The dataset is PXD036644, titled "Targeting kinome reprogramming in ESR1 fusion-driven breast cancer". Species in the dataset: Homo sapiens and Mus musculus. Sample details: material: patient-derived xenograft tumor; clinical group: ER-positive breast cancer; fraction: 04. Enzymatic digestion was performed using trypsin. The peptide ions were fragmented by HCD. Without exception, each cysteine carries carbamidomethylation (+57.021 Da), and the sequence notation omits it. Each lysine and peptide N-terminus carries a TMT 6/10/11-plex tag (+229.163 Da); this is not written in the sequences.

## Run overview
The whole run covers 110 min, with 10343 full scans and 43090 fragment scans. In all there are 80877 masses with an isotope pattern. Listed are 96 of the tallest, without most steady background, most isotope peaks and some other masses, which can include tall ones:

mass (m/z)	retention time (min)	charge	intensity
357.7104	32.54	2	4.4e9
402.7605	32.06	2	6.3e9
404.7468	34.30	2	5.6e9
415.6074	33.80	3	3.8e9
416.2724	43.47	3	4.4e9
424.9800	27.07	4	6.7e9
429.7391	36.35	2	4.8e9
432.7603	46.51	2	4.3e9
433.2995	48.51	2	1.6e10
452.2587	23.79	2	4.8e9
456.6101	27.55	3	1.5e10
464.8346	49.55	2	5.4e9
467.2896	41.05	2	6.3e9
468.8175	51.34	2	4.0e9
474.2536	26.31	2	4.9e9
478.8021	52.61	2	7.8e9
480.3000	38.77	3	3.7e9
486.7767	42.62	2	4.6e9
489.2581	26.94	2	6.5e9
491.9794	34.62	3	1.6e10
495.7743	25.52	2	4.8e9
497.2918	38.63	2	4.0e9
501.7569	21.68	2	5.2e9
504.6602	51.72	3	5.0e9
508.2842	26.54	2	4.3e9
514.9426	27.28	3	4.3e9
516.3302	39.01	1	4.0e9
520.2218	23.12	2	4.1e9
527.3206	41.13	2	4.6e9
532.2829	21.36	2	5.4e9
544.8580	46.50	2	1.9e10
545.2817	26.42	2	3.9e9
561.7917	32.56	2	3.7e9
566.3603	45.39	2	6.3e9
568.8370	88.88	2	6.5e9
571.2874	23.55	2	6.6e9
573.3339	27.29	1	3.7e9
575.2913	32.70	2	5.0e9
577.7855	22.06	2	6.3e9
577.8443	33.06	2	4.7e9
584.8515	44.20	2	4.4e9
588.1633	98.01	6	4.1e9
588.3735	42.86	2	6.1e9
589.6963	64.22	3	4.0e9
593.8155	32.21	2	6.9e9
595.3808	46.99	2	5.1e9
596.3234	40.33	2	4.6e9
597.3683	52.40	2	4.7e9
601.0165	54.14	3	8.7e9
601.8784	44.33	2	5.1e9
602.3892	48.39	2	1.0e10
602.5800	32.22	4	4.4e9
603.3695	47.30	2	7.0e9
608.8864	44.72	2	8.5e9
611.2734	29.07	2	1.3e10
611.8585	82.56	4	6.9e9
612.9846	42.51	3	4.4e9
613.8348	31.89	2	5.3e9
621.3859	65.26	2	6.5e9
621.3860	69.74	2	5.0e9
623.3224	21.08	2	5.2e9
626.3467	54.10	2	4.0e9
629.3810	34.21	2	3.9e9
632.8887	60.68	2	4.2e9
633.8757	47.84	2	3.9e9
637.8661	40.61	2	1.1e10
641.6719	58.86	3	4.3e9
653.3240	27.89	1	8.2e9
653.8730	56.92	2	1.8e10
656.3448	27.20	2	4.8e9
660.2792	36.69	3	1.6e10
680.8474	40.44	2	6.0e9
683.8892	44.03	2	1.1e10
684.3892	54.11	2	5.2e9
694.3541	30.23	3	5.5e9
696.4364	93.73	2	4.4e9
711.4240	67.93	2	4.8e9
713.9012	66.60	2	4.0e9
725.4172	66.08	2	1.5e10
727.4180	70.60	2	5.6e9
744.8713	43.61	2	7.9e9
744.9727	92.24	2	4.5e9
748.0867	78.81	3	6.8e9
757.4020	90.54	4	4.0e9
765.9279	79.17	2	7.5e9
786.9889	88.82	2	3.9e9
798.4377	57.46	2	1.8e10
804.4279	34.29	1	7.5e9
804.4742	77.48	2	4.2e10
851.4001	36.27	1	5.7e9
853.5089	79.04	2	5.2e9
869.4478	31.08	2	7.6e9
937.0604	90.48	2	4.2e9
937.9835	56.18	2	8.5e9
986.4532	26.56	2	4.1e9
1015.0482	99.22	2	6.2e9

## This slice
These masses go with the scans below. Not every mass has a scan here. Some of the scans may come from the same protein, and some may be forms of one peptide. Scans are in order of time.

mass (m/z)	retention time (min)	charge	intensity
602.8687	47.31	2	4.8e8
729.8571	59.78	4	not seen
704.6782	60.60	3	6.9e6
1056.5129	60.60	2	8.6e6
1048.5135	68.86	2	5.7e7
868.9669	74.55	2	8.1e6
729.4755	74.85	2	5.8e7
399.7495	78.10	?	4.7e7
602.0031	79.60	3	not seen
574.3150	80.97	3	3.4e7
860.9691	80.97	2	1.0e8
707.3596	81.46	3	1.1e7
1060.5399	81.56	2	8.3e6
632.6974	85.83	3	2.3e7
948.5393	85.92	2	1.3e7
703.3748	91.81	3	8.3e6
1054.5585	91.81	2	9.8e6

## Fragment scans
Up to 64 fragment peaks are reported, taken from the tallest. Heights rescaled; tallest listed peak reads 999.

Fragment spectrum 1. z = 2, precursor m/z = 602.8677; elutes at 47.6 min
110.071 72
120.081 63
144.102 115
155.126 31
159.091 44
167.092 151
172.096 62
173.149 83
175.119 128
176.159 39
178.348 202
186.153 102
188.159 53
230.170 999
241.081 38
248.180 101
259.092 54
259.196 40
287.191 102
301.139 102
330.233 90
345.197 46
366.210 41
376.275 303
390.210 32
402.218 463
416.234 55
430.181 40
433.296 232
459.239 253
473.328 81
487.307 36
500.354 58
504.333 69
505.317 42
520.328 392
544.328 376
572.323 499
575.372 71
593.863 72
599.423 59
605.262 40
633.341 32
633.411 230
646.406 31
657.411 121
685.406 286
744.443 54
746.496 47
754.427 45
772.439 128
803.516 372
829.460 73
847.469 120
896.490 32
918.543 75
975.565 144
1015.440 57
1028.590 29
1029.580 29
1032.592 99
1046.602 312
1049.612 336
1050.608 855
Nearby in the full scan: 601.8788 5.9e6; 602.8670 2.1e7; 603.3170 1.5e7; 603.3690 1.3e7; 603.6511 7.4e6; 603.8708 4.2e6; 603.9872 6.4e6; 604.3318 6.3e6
Labelled peaks: y1 = 376.275; y2 = 433.296; y3 = 520.328; y4 = 633.411; y5 = 746.496; y6 = 803.516; y7 = 918.543; b1 = 287.191; b2 = 402.218; b3 = 459.239; b4 = 572.323; b5 = 685.406; b6 = 772.439; b7 = 829.460; b6-H2O = 754.427; a1 = 259.196; a4 = 544.328; a5 = 657.411; a6 = 744.443; precursor-H2O(2+) = 593.863; intact tag = 230.170
Assignment: GDGLLSGK
Certainty: almost certain
From: RNA-binding protein PNO1 (PNO1, Q9NRX1, Homo sapiens)

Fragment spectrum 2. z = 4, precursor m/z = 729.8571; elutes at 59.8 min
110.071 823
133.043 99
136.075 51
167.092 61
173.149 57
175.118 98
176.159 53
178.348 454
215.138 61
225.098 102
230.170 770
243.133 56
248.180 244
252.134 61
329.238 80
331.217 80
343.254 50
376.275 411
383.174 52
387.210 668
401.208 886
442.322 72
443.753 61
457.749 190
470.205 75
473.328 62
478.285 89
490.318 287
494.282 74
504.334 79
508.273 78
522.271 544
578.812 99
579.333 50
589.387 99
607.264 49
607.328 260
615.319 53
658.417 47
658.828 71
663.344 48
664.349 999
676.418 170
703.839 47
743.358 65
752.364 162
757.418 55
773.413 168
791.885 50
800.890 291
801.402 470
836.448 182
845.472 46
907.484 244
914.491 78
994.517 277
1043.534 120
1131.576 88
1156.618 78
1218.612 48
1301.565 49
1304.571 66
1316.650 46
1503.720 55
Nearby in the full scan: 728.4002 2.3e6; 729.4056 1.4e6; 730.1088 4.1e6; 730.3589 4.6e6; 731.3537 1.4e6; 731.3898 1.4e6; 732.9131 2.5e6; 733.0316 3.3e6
Labelled peaks: y1 = 376.275; y2 = 490.318; y3 = 589.387; y4 = 676.418; y5 = 836.448; y6 = 907.484; y7 = 994.517; y8 = 1131.576; y9 = 1218.612; y11(2+) = 703.839; y12 = 1503.720; y12(2+) = 752.364; y13(2+) = 800.890; b1 = 331.217; b2 = 478.285; b3 = 607.328; b4 = 664.349; b5 = 801.402; b5(2+) = 401.208; b6 = 914.491; b6(2+) = 457.749; b7 = 1043.534; b7(2+) = 522.271; b8 = 1156.618; b8(2+) = 578.812; b9 = 1316.650; b9(2+) = 658.828; y12-H2O(2+) = 743.358; y13-H2O(2+) = 791.885; a3 = 579.333; a5 = 773.413; int. IE-CO = 215.138; int. SH = 225.098; int. IE = 243.133; int. PPG = 252.134; int. PPGM = 383.174; int. PPGMS = 470.205; int. PPGMSH = 607.264; H immonium = 110.071; C(cam) immonium = 133.043; intact tag = 230.170
Assignment: TFEGHIEICPPGMSHSACSVNK
Certainty: almost certain
From: Serine/threonine-protein phosphatase 6 regulatory subunit 3 (PPP6R3, Q5H9R7, Homo sapiens)

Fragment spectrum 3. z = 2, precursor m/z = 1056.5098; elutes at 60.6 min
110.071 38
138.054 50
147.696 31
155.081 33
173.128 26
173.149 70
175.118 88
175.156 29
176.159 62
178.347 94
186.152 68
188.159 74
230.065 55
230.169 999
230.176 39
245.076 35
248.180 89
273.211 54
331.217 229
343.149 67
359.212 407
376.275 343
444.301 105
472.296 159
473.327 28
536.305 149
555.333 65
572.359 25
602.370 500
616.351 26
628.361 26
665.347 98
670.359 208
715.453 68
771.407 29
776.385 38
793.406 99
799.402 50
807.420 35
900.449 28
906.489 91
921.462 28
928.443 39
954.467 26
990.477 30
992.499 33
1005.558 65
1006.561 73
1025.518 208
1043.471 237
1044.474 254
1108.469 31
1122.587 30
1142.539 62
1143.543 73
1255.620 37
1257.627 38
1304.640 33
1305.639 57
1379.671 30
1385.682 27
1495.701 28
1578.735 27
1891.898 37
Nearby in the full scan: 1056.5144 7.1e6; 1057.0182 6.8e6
Labelled peaks: y1 = 376.275; y2 = 536.305; y3 = 665.347; y4 = 793.406; y5 = 906.489; y6 = 1005.558; b1 = 359.212; b2 = 472.296; y4-NH3 = 776.385; b3-CH4SO = 555.333; b4-CH4SO = 670.359; b5-CH4SO = 799.402; b6-CH4SO = 928.443; b7-CH4SO = 1043.471; b8-CH4SO = 1142.539; b9-CH4SO = 1255.620; a1 = 331.217; a2 = 444.301; intact tag = 230.169; y6 M+1 = 1006.561; b7-CH4SO M+1 = 1044.474; b8-CH4SO M+1 = 1143.543
Assignment: ELM(ox)DEEDVLQECK
Certainty: almost certain
From: Serine/threonine-protein phosphatase 6 regulatory subunit 3 (PPP6R3, Q5H9R7, Homo sapiens)

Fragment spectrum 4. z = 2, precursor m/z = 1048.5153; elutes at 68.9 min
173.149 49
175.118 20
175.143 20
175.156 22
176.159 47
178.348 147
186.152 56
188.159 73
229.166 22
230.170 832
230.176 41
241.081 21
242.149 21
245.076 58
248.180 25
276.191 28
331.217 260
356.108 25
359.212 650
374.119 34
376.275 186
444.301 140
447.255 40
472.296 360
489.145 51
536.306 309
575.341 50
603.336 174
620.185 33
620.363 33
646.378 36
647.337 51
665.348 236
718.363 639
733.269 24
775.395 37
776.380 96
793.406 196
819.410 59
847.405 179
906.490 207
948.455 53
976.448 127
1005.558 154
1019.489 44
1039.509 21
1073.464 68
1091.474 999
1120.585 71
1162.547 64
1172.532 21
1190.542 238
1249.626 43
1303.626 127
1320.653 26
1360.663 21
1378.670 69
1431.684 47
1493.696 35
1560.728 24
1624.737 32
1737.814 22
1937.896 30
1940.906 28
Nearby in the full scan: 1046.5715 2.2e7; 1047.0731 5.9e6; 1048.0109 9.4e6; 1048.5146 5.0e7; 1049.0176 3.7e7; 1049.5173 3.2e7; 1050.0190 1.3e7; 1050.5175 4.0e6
Relative to scan 3, this peptide measures about 15.99 Da lighter. Shared peaks include that scan's b1, b2, y1, y2, y3, y4, y5 and y6.
Labelled peaks: y1 = 376.275; y2 = 536.306; y3 = 665.348; y4 = 793.406; y5 = 906.490; y6 = 1005.558; y7 = 1120.585; y8 = 1249.626; y9 = 1378.670; y10 = 1493.696; y11 = 1624.737; y12 = 1737.814; b1 = 359.212; b2 = 472.296; b3 = 603.336; b4 = 718.363; b5 = 847.405; b6 = 976.448; b7 = 1091.474; b8 = 1190.542; b9 = 1303.626; b10 = 1431.684; b11 = 1560.728; y3-H2O = 647.337; y4-H2O = 775.395; y4-NH3 = 776.380; y9-H2O = 1360.663; b7-H2O = 1073.464; b8-H2O = 1172.532; a1 = 331.217; a2 = 444.301; a3 = 575.341; a5 = 819.410; a6 = 948.455; a8 = 1162.547; precursor-H2O(2+) = 1039.509; int. LQ = 242.149; int. DE = 245.076; int. DEE-H2O = 356.108; int. DEE = 374.119; int. DEED = 489.145; intact tag = 230.170
Assignment: ELMDEEDVLQECK
Certainty: almost certain
From: Serine/threonine-protein phosphatase 6 regulatory subunit 3 (PPP6R3, Q5H9R7, Homo sapiens)

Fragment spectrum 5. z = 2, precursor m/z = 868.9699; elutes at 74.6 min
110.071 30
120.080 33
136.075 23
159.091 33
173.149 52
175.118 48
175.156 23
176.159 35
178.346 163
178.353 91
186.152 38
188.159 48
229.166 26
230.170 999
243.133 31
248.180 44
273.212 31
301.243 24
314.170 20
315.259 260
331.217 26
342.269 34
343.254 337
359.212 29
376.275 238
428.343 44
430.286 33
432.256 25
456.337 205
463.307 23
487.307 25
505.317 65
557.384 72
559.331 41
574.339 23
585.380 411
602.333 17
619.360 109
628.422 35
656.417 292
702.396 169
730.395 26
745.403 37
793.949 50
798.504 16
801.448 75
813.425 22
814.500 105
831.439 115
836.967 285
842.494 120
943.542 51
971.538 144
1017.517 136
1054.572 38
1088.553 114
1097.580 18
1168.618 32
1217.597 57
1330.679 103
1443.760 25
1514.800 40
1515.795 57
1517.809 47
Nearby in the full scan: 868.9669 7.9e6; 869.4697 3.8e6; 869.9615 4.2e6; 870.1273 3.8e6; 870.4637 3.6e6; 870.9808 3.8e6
Labelled peaks: y1 = 376.275; y2 = 505.317; y3 = 619.360; b1 = 343.254; b2 = 456.337; b3 = 585.380; b4 = 656.417; b5 = 842.494; b6 = 971.538; y2-H2O = 487.307; y3-NH3 = 602.333; y4-CH4SO = 702.396; y5-CH4SO = 831.439; y6-CH4SO = 1017.517; y7-CH4SO = 1088.553; y8-CH4SO = 1217.597; y9-CH4SO = 1330.679; b7-CH4SO = 1054.572; b8-CH4SO = 1168.618; a1 = 315.259; a2 = 428.343; a3 = 557.384; a4 = 628.422; a5 = 814.500; a6 = 943.542; precursor-CH4SO(2+) = 836.967; int. LEA = 314.170; W immonium = 159.091; intact tag = 230.170
Assignment: ILEAWEM(ox)NEK
Certainty: almost certain
From: Serine/threonine-protein phosphatase 6 regulatory subunit 3 (PPP6R3, Q5H9R7, Homo sapiens)

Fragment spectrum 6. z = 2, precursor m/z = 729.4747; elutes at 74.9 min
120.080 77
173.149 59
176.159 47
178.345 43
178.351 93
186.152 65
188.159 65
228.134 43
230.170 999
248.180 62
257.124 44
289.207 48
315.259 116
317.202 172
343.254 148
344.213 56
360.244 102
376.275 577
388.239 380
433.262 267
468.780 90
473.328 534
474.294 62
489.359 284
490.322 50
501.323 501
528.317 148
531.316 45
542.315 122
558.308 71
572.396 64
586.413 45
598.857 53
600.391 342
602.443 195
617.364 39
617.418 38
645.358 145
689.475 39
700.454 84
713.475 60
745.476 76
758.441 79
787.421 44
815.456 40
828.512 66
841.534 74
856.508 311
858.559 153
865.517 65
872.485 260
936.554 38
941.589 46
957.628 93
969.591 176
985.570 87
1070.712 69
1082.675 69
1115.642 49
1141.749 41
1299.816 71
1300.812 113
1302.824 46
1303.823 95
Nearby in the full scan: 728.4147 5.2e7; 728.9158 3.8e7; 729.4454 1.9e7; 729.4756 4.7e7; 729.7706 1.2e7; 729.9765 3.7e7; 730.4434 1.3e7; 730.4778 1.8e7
Labelled peaks: y1 = 376.275; y2 = 489.359; y3 = 602.443; y5 = 858.559; y6 = 957.628; y7 = 1070.712; y8 = 1141.749; b1 = 317.202; b2 = 388.239; b3 = 501.323; b4 = 600.391; b6 = 856.508; b7 = 969.591; b8 = 1082.675; y4-NH3 = 713.475; y5-NH3 = 841.534; a1 = 289.207; a2 = 360.244; a3 = 473.328; a4 = 572.396; a6 = 828.512; int. VQ = 228.134; int. QQ = 257.124; intact tag = 230.170
Assignment: SALVQQLIK
Certainty: almost certain
From: Serine/threonine-protein phosphatase 6 regulatory subunit 3 (PPP6R3, Q5H9R7, Homo sapiens)

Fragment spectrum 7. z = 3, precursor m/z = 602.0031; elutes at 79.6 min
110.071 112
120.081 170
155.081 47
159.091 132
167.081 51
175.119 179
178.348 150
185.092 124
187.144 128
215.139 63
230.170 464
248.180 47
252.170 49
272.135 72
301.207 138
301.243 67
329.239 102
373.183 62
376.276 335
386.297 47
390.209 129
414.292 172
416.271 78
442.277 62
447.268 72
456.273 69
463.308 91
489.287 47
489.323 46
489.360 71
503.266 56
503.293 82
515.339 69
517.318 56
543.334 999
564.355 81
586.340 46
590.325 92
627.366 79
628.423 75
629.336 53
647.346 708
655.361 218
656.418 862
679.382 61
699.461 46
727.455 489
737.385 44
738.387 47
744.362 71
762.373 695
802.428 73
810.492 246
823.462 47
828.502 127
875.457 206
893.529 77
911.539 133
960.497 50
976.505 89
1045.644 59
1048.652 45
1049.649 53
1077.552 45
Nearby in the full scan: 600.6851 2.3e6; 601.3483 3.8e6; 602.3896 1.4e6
Labelled peaks: y1 = 175.119; y3 = 390.209; y4 = 503.293; y5 = 590.325; y6 = 647.346; y7 = 762.373; y8 = 875.457; y9 = 976.505; y10 = 1077.552; b1 = 301.207; b2 = 414.292; b3 = 543.334; b4 = 656.418; b5 = 727.455; b6 = 828.502; y2-NH3 = 272.135; y3-NH3 = 373.183; y6-H2O = 629.336; y7-H2O = 744.362; b6-H2O = 810.492; b7-H2O = 911.539; a2 = 386.297; a3 = 515.339; a4 = 628.423; a5 = 699.461; int. TL-CO = 187.144; int. TL = 215.139; intact tag = 230.170
Assignment: AIELATTLDGSLTNR
Certainty: almost certain
From: N-alpha-acetyltransferase 15, NatA auxiliary subunit (Naa15, Q80UM3, Mus musculus)

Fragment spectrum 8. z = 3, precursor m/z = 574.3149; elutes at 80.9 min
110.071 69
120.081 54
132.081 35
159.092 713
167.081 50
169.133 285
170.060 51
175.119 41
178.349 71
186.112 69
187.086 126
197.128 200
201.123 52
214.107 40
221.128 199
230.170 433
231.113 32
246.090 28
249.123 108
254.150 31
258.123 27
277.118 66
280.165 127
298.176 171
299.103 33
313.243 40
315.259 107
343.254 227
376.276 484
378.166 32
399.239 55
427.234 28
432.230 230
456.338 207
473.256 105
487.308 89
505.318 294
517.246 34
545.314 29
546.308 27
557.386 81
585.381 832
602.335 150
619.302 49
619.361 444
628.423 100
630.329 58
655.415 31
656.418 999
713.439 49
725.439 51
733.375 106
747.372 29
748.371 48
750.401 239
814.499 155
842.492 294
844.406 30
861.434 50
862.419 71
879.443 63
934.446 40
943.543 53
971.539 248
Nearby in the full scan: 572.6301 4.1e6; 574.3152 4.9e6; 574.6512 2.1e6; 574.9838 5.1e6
Relative to scan 5, the neutral mass is about 16.00 Da lighter. Recurring here: scan 5's b2, b3, b4, b5, b6, y1, y2 and y3.
Labelled peaks: y1 = 376.276; y2 = 505.318; y3 = 619.361; y4 = 750.401; y5 = 879.443; b1 = 343.254; b2 = 456.338; b3 = 585.381; b4 = 656.418; b5 = 842.492; b6 = 971.539; y2-H2O = 487.308; y3-NH3 = 602.335; y4-NH3 = 733.375; y5-H2O = 861.434; y5-NH3 = 862.419; a1 = 315.259; a3 = 557.386; a4 = 628.423; a5 = 814.499; a6 = 943.543; int. MN = 246.090; int. AW = 258.123; W immonium = 159.092; intact tag = 230.170
Assignment: ILEAWEMNEK
Certainty: almost certain
From: Serine/threonine-protein phosphatase 6 regulatory subunit 3 (PPP6R3, Q5H9R7, Homo sapiens)

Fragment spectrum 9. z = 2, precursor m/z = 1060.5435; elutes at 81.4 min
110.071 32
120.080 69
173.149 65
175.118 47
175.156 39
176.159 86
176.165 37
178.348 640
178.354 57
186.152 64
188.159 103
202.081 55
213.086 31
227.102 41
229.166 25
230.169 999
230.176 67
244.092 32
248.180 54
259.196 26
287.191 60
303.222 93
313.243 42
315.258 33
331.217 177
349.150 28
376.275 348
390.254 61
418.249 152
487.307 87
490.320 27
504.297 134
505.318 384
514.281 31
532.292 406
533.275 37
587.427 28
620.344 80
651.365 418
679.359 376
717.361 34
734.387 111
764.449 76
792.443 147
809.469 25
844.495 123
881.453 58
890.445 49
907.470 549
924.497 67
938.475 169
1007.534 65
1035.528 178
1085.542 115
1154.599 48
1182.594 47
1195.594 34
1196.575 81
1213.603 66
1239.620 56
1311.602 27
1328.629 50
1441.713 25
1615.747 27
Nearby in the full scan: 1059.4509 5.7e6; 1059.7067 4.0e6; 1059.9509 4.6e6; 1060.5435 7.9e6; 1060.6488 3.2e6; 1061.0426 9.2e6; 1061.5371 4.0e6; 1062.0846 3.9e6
Labelled peaks: y1 = 376.275; y2 = 505.318; y3 = 620.344; y4 = 734.387; y5 = 881.453; y6 = 938.475; y7 = 1085.542; y8 = 1213.603; y9 = 1328.629; y10 = 1441.713; b1 = 331.217; b2 = 418.249; b3 = 532.292; b4 = 679.359; b5 = 792.443; b6 = 907.470; b7 = 1035.528; b8 = 1182.594; b9 = 1239.620; b12 = 1615.747; y2-H2O = 487.307; y4-NH3 = 717.361; y8-H2O = 1195.594; y8-NH3 = 1196.575; y9-NH3 = 1311.602; b3-H2O = 514.281; b6-NH3 = 890.445; a1 = 303.222; a2 = 390.254; a3 = 504.297; a4 = 651.365; a5 = 764.449; a7 = 1007.534; a8 = 1154.599; int. SN = 202.081; int. DQ = 244.092; int. SNF = 349.150; F immonium = 120.080; intact tag = 230.169
Assignment: TSNFIDQFGFNDEK
Certainty: highly likely
From: Serine/threonine-protein phosphatase 6 regulatory subunit 3 (PPP6R3, Q5H9R7, Homo sapiens)

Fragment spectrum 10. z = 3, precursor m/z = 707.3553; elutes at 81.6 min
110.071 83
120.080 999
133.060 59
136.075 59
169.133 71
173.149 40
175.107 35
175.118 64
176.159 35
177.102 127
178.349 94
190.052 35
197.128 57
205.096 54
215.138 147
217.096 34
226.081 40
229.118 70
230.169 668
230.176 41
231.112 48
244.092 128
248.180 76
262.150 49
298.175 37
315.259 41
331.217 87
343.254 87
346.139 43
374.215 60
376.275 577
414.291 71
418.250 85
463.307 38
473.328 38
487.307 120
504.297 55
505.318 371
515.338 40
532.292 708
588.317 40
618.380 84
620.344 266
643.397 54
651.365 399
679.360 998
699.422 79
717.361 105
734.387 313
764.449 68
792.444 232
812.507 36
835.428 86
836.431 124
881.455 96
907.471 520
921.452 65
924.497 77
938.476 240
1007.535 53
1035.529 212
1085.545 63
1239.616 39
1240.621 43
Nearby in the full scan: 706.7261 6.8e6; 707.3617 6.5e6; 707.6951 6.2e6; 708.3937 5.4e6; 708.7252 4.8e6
The same neutral mass as scan 9, at another charge and at about the same time. The peaks in common include scan 9's b9, y1, y2, y3, y4, y5, y6 and y7.
Labelled peaks: y1 = 376.275; y2 = 505.318; y3 = 620.344; y4 = 734.387; y5 = 881.455; y6 = 938.476; y7 = 1085.545; b1 = 331.217; b2 = 418.250; b3 = 532.292; b4 = 679.360; b5 = 792.444; b6 = 907.471; b7 = 1035.529; b9 = 1239.616; y2-H2O = 487.307; y4-NH3 = 717.361; y6-NH3 = 921.452; a3 = 504.297; a4 = 651.365; a5 = 764.449; a7 = 1007.535; int. FG-CO = 177.102; int. FG = 205.096; int. ID = 229.118; int. DQ = 244.092; F immonium = 120.080; intact tag = 230.169; b9 M+1 = 1240.621
Assignment: TSNFIDQFGFNDEK
Certainty: highly likely
From: Serine/threonine-protein phosphatase 6 regulatory subunit 3 (PPP6R3, Q5H9R7, Homo sapiens)

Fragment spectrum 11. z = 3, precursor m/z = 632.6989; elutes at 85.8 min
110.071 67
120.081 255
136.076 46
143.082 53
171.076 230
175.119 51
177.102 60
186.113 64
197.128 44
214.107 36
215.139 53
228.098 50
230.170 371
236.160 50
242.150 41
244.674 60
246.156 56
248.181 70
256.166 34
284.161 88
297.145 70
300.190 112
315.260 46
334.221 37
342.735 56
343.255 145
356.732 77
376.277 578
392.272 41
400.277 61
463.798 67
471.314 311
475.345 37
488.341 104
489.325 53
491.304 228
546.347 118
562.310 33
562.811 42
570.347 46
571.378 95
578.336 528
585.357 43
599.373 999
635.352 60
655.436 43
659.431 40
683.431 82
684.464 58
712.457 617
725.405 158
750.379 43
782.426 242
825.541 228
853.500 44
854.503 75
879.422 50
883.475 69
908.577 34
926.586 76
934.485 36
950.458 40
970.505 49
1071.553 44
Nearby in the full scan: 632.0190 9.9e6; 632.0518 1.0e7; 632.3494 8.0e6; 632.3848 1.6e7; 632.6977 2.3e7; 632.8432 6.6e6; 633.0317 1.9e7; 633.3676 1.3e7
Labelled peaks: y1 = 376.277; y2 = 491.304; y2(2+) = 246.156; y3 = 578.336; y4 = 725.405; y5 = 782.426; y6 = 883.475; y7 = 970.505; y8 = 1071.553; b1 = 343.255; b2 = 471.314; b3 = 599.373; b4 = 712.457; b5 = 825.541; b6 = 926.586; b6-H2O = 908.577; a1 = 315.260; a3 = 571.378; a4 = 684.464; int. LT-H2O = 197.128; int. LT = 215.139; int. QI = 242.150; F immonium = 120.081; intact tag = 230.170
Assignment: IQQILTSTGFSDK
Certainty: almost certain
From: Dimethyladenosine transferase (DIMT1, Q9UNQ2, Homo sapiens)

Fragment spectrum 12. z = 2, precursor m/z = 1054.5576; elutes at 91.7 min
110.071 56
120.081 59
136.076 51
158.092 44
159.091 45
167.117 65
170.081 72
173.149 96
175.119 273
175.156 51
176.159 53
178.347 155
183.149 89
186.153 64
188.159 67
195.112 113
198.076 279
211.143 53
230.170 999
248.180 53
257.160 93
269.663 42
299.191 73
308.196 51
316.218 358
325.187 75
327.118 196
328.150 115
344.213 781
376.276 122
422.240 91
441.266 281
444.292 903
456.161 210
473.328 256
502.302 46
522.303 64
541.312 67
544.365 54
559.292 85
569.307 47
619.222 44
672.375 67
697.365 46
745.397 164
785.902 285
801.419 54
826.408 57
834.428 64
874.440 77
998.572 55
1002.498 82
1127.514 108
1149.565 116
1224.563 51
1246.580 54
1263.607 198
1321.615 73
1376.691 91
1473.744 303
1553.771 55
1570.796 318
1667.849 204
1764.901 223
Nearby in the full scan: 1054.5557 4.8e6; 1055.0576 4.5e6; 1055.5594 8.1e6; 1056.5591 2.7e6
Labelled peaks: y1 = 175.119; y4 = 444.292; y6 = 745.397; y7 = 874.440; y8 = 1002.498; y9 = 1149.565; y10 = 1263.607; y11 = 1376.691; y12 = 1473.744; y13 = 1570.796; y13(2+) = 785.902; y14 = 1667.849; y14(2+) = 834.428; y15 = 1764.901; b1 = 344.213; b2 = 441.266; y1-NH3 = 158.092; y2-NH3 = 257.160; y5-H2O = 541.312; y10-NH3 = 1246.580; y13-NH3 = 1553.771; a1 = 316.218; int. PP-CO = 167.117; int. PI-CO = 183.149; int. PP = 195.112; int. PI = 211.143; int. PPI = 308.196; int. PIN = 325.187; int. PPIN = 422.240; int. PPPPI = 502.302; int. PPINF = 569.307; int. PPINFQ = 697.365; F immonium = 120.081; W immonium = 159.091; intact tag = 230.170
Assignment: NPPPPINFQEWDGLVR
Certainty: almost certain
From: Dimethyladenosine transferase (DIMT1, Q9UNQ2, Homo sapiens)

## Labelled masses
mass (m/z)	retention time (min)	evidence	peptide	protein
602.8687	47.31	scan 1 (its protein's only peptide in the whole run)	GDGLLSGK	PNO1 (rests on one peptide)
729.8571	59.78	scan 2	TFEGHIEICPPGMSHSACSVNK	PPP6R3
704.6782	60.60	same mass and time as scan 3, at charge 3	ELM(ox)DEEDVLQECK	PPP6R3
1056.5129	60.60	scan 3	ELM(ox)DEEDVLQECK	PPP6R3
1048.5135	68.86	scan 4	ELMDEEDVLQECK	PPP6R3
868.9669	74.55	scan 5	ILEAWEM(ox)NEK	PPP6R3
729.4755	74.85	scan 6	SALVQQLIK	PPP6R3
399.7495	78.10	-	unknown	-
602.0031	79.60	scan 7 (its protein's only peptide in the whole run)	AIELATTLDGSLTNR	Naa15 (rests on one peptide)
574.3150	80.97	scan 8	ILEAWEMNEK	PPP6R3
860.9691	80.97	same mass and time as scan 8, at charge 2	ILEAWEMNEK	PPP6R3
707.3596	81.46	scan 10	TSNFIDQFGFNDEK	PPP6R3
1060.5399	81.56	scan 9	TSNFIDQFGFNDEK	PPP6R3
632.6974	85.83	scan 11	IQQILTSTGFSDK	DIMT1
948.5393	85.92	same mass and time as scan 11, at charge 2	IQQILTSTGFSDK	DIMT1
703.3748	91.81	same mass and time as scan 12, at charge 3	NPPPPINFQEWDGLVR	DIMT1
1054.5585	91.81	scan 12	NPPPPINFQEWDGLVR	DIMT1

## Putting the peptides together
- Scans 2, 3, 4, 5, 6, 8, 9 and 10: 5 peptides of Serine/threonine-protein phosphatase 6 regulatory subunit 3 (PPP6R3, Q5H9R7, Homo sapiens). These scans cover residues 26-38, 282-303, 437-446, 478-486 and 555-568 of its 873 residues.
- Scans 11 and 12: 2 peptides of Dimethyladenosine transferase (DIMT1, Q9UNQ2, Homo sapiens). These scans cover residues 213-228 and 276-288 of its 313 residues.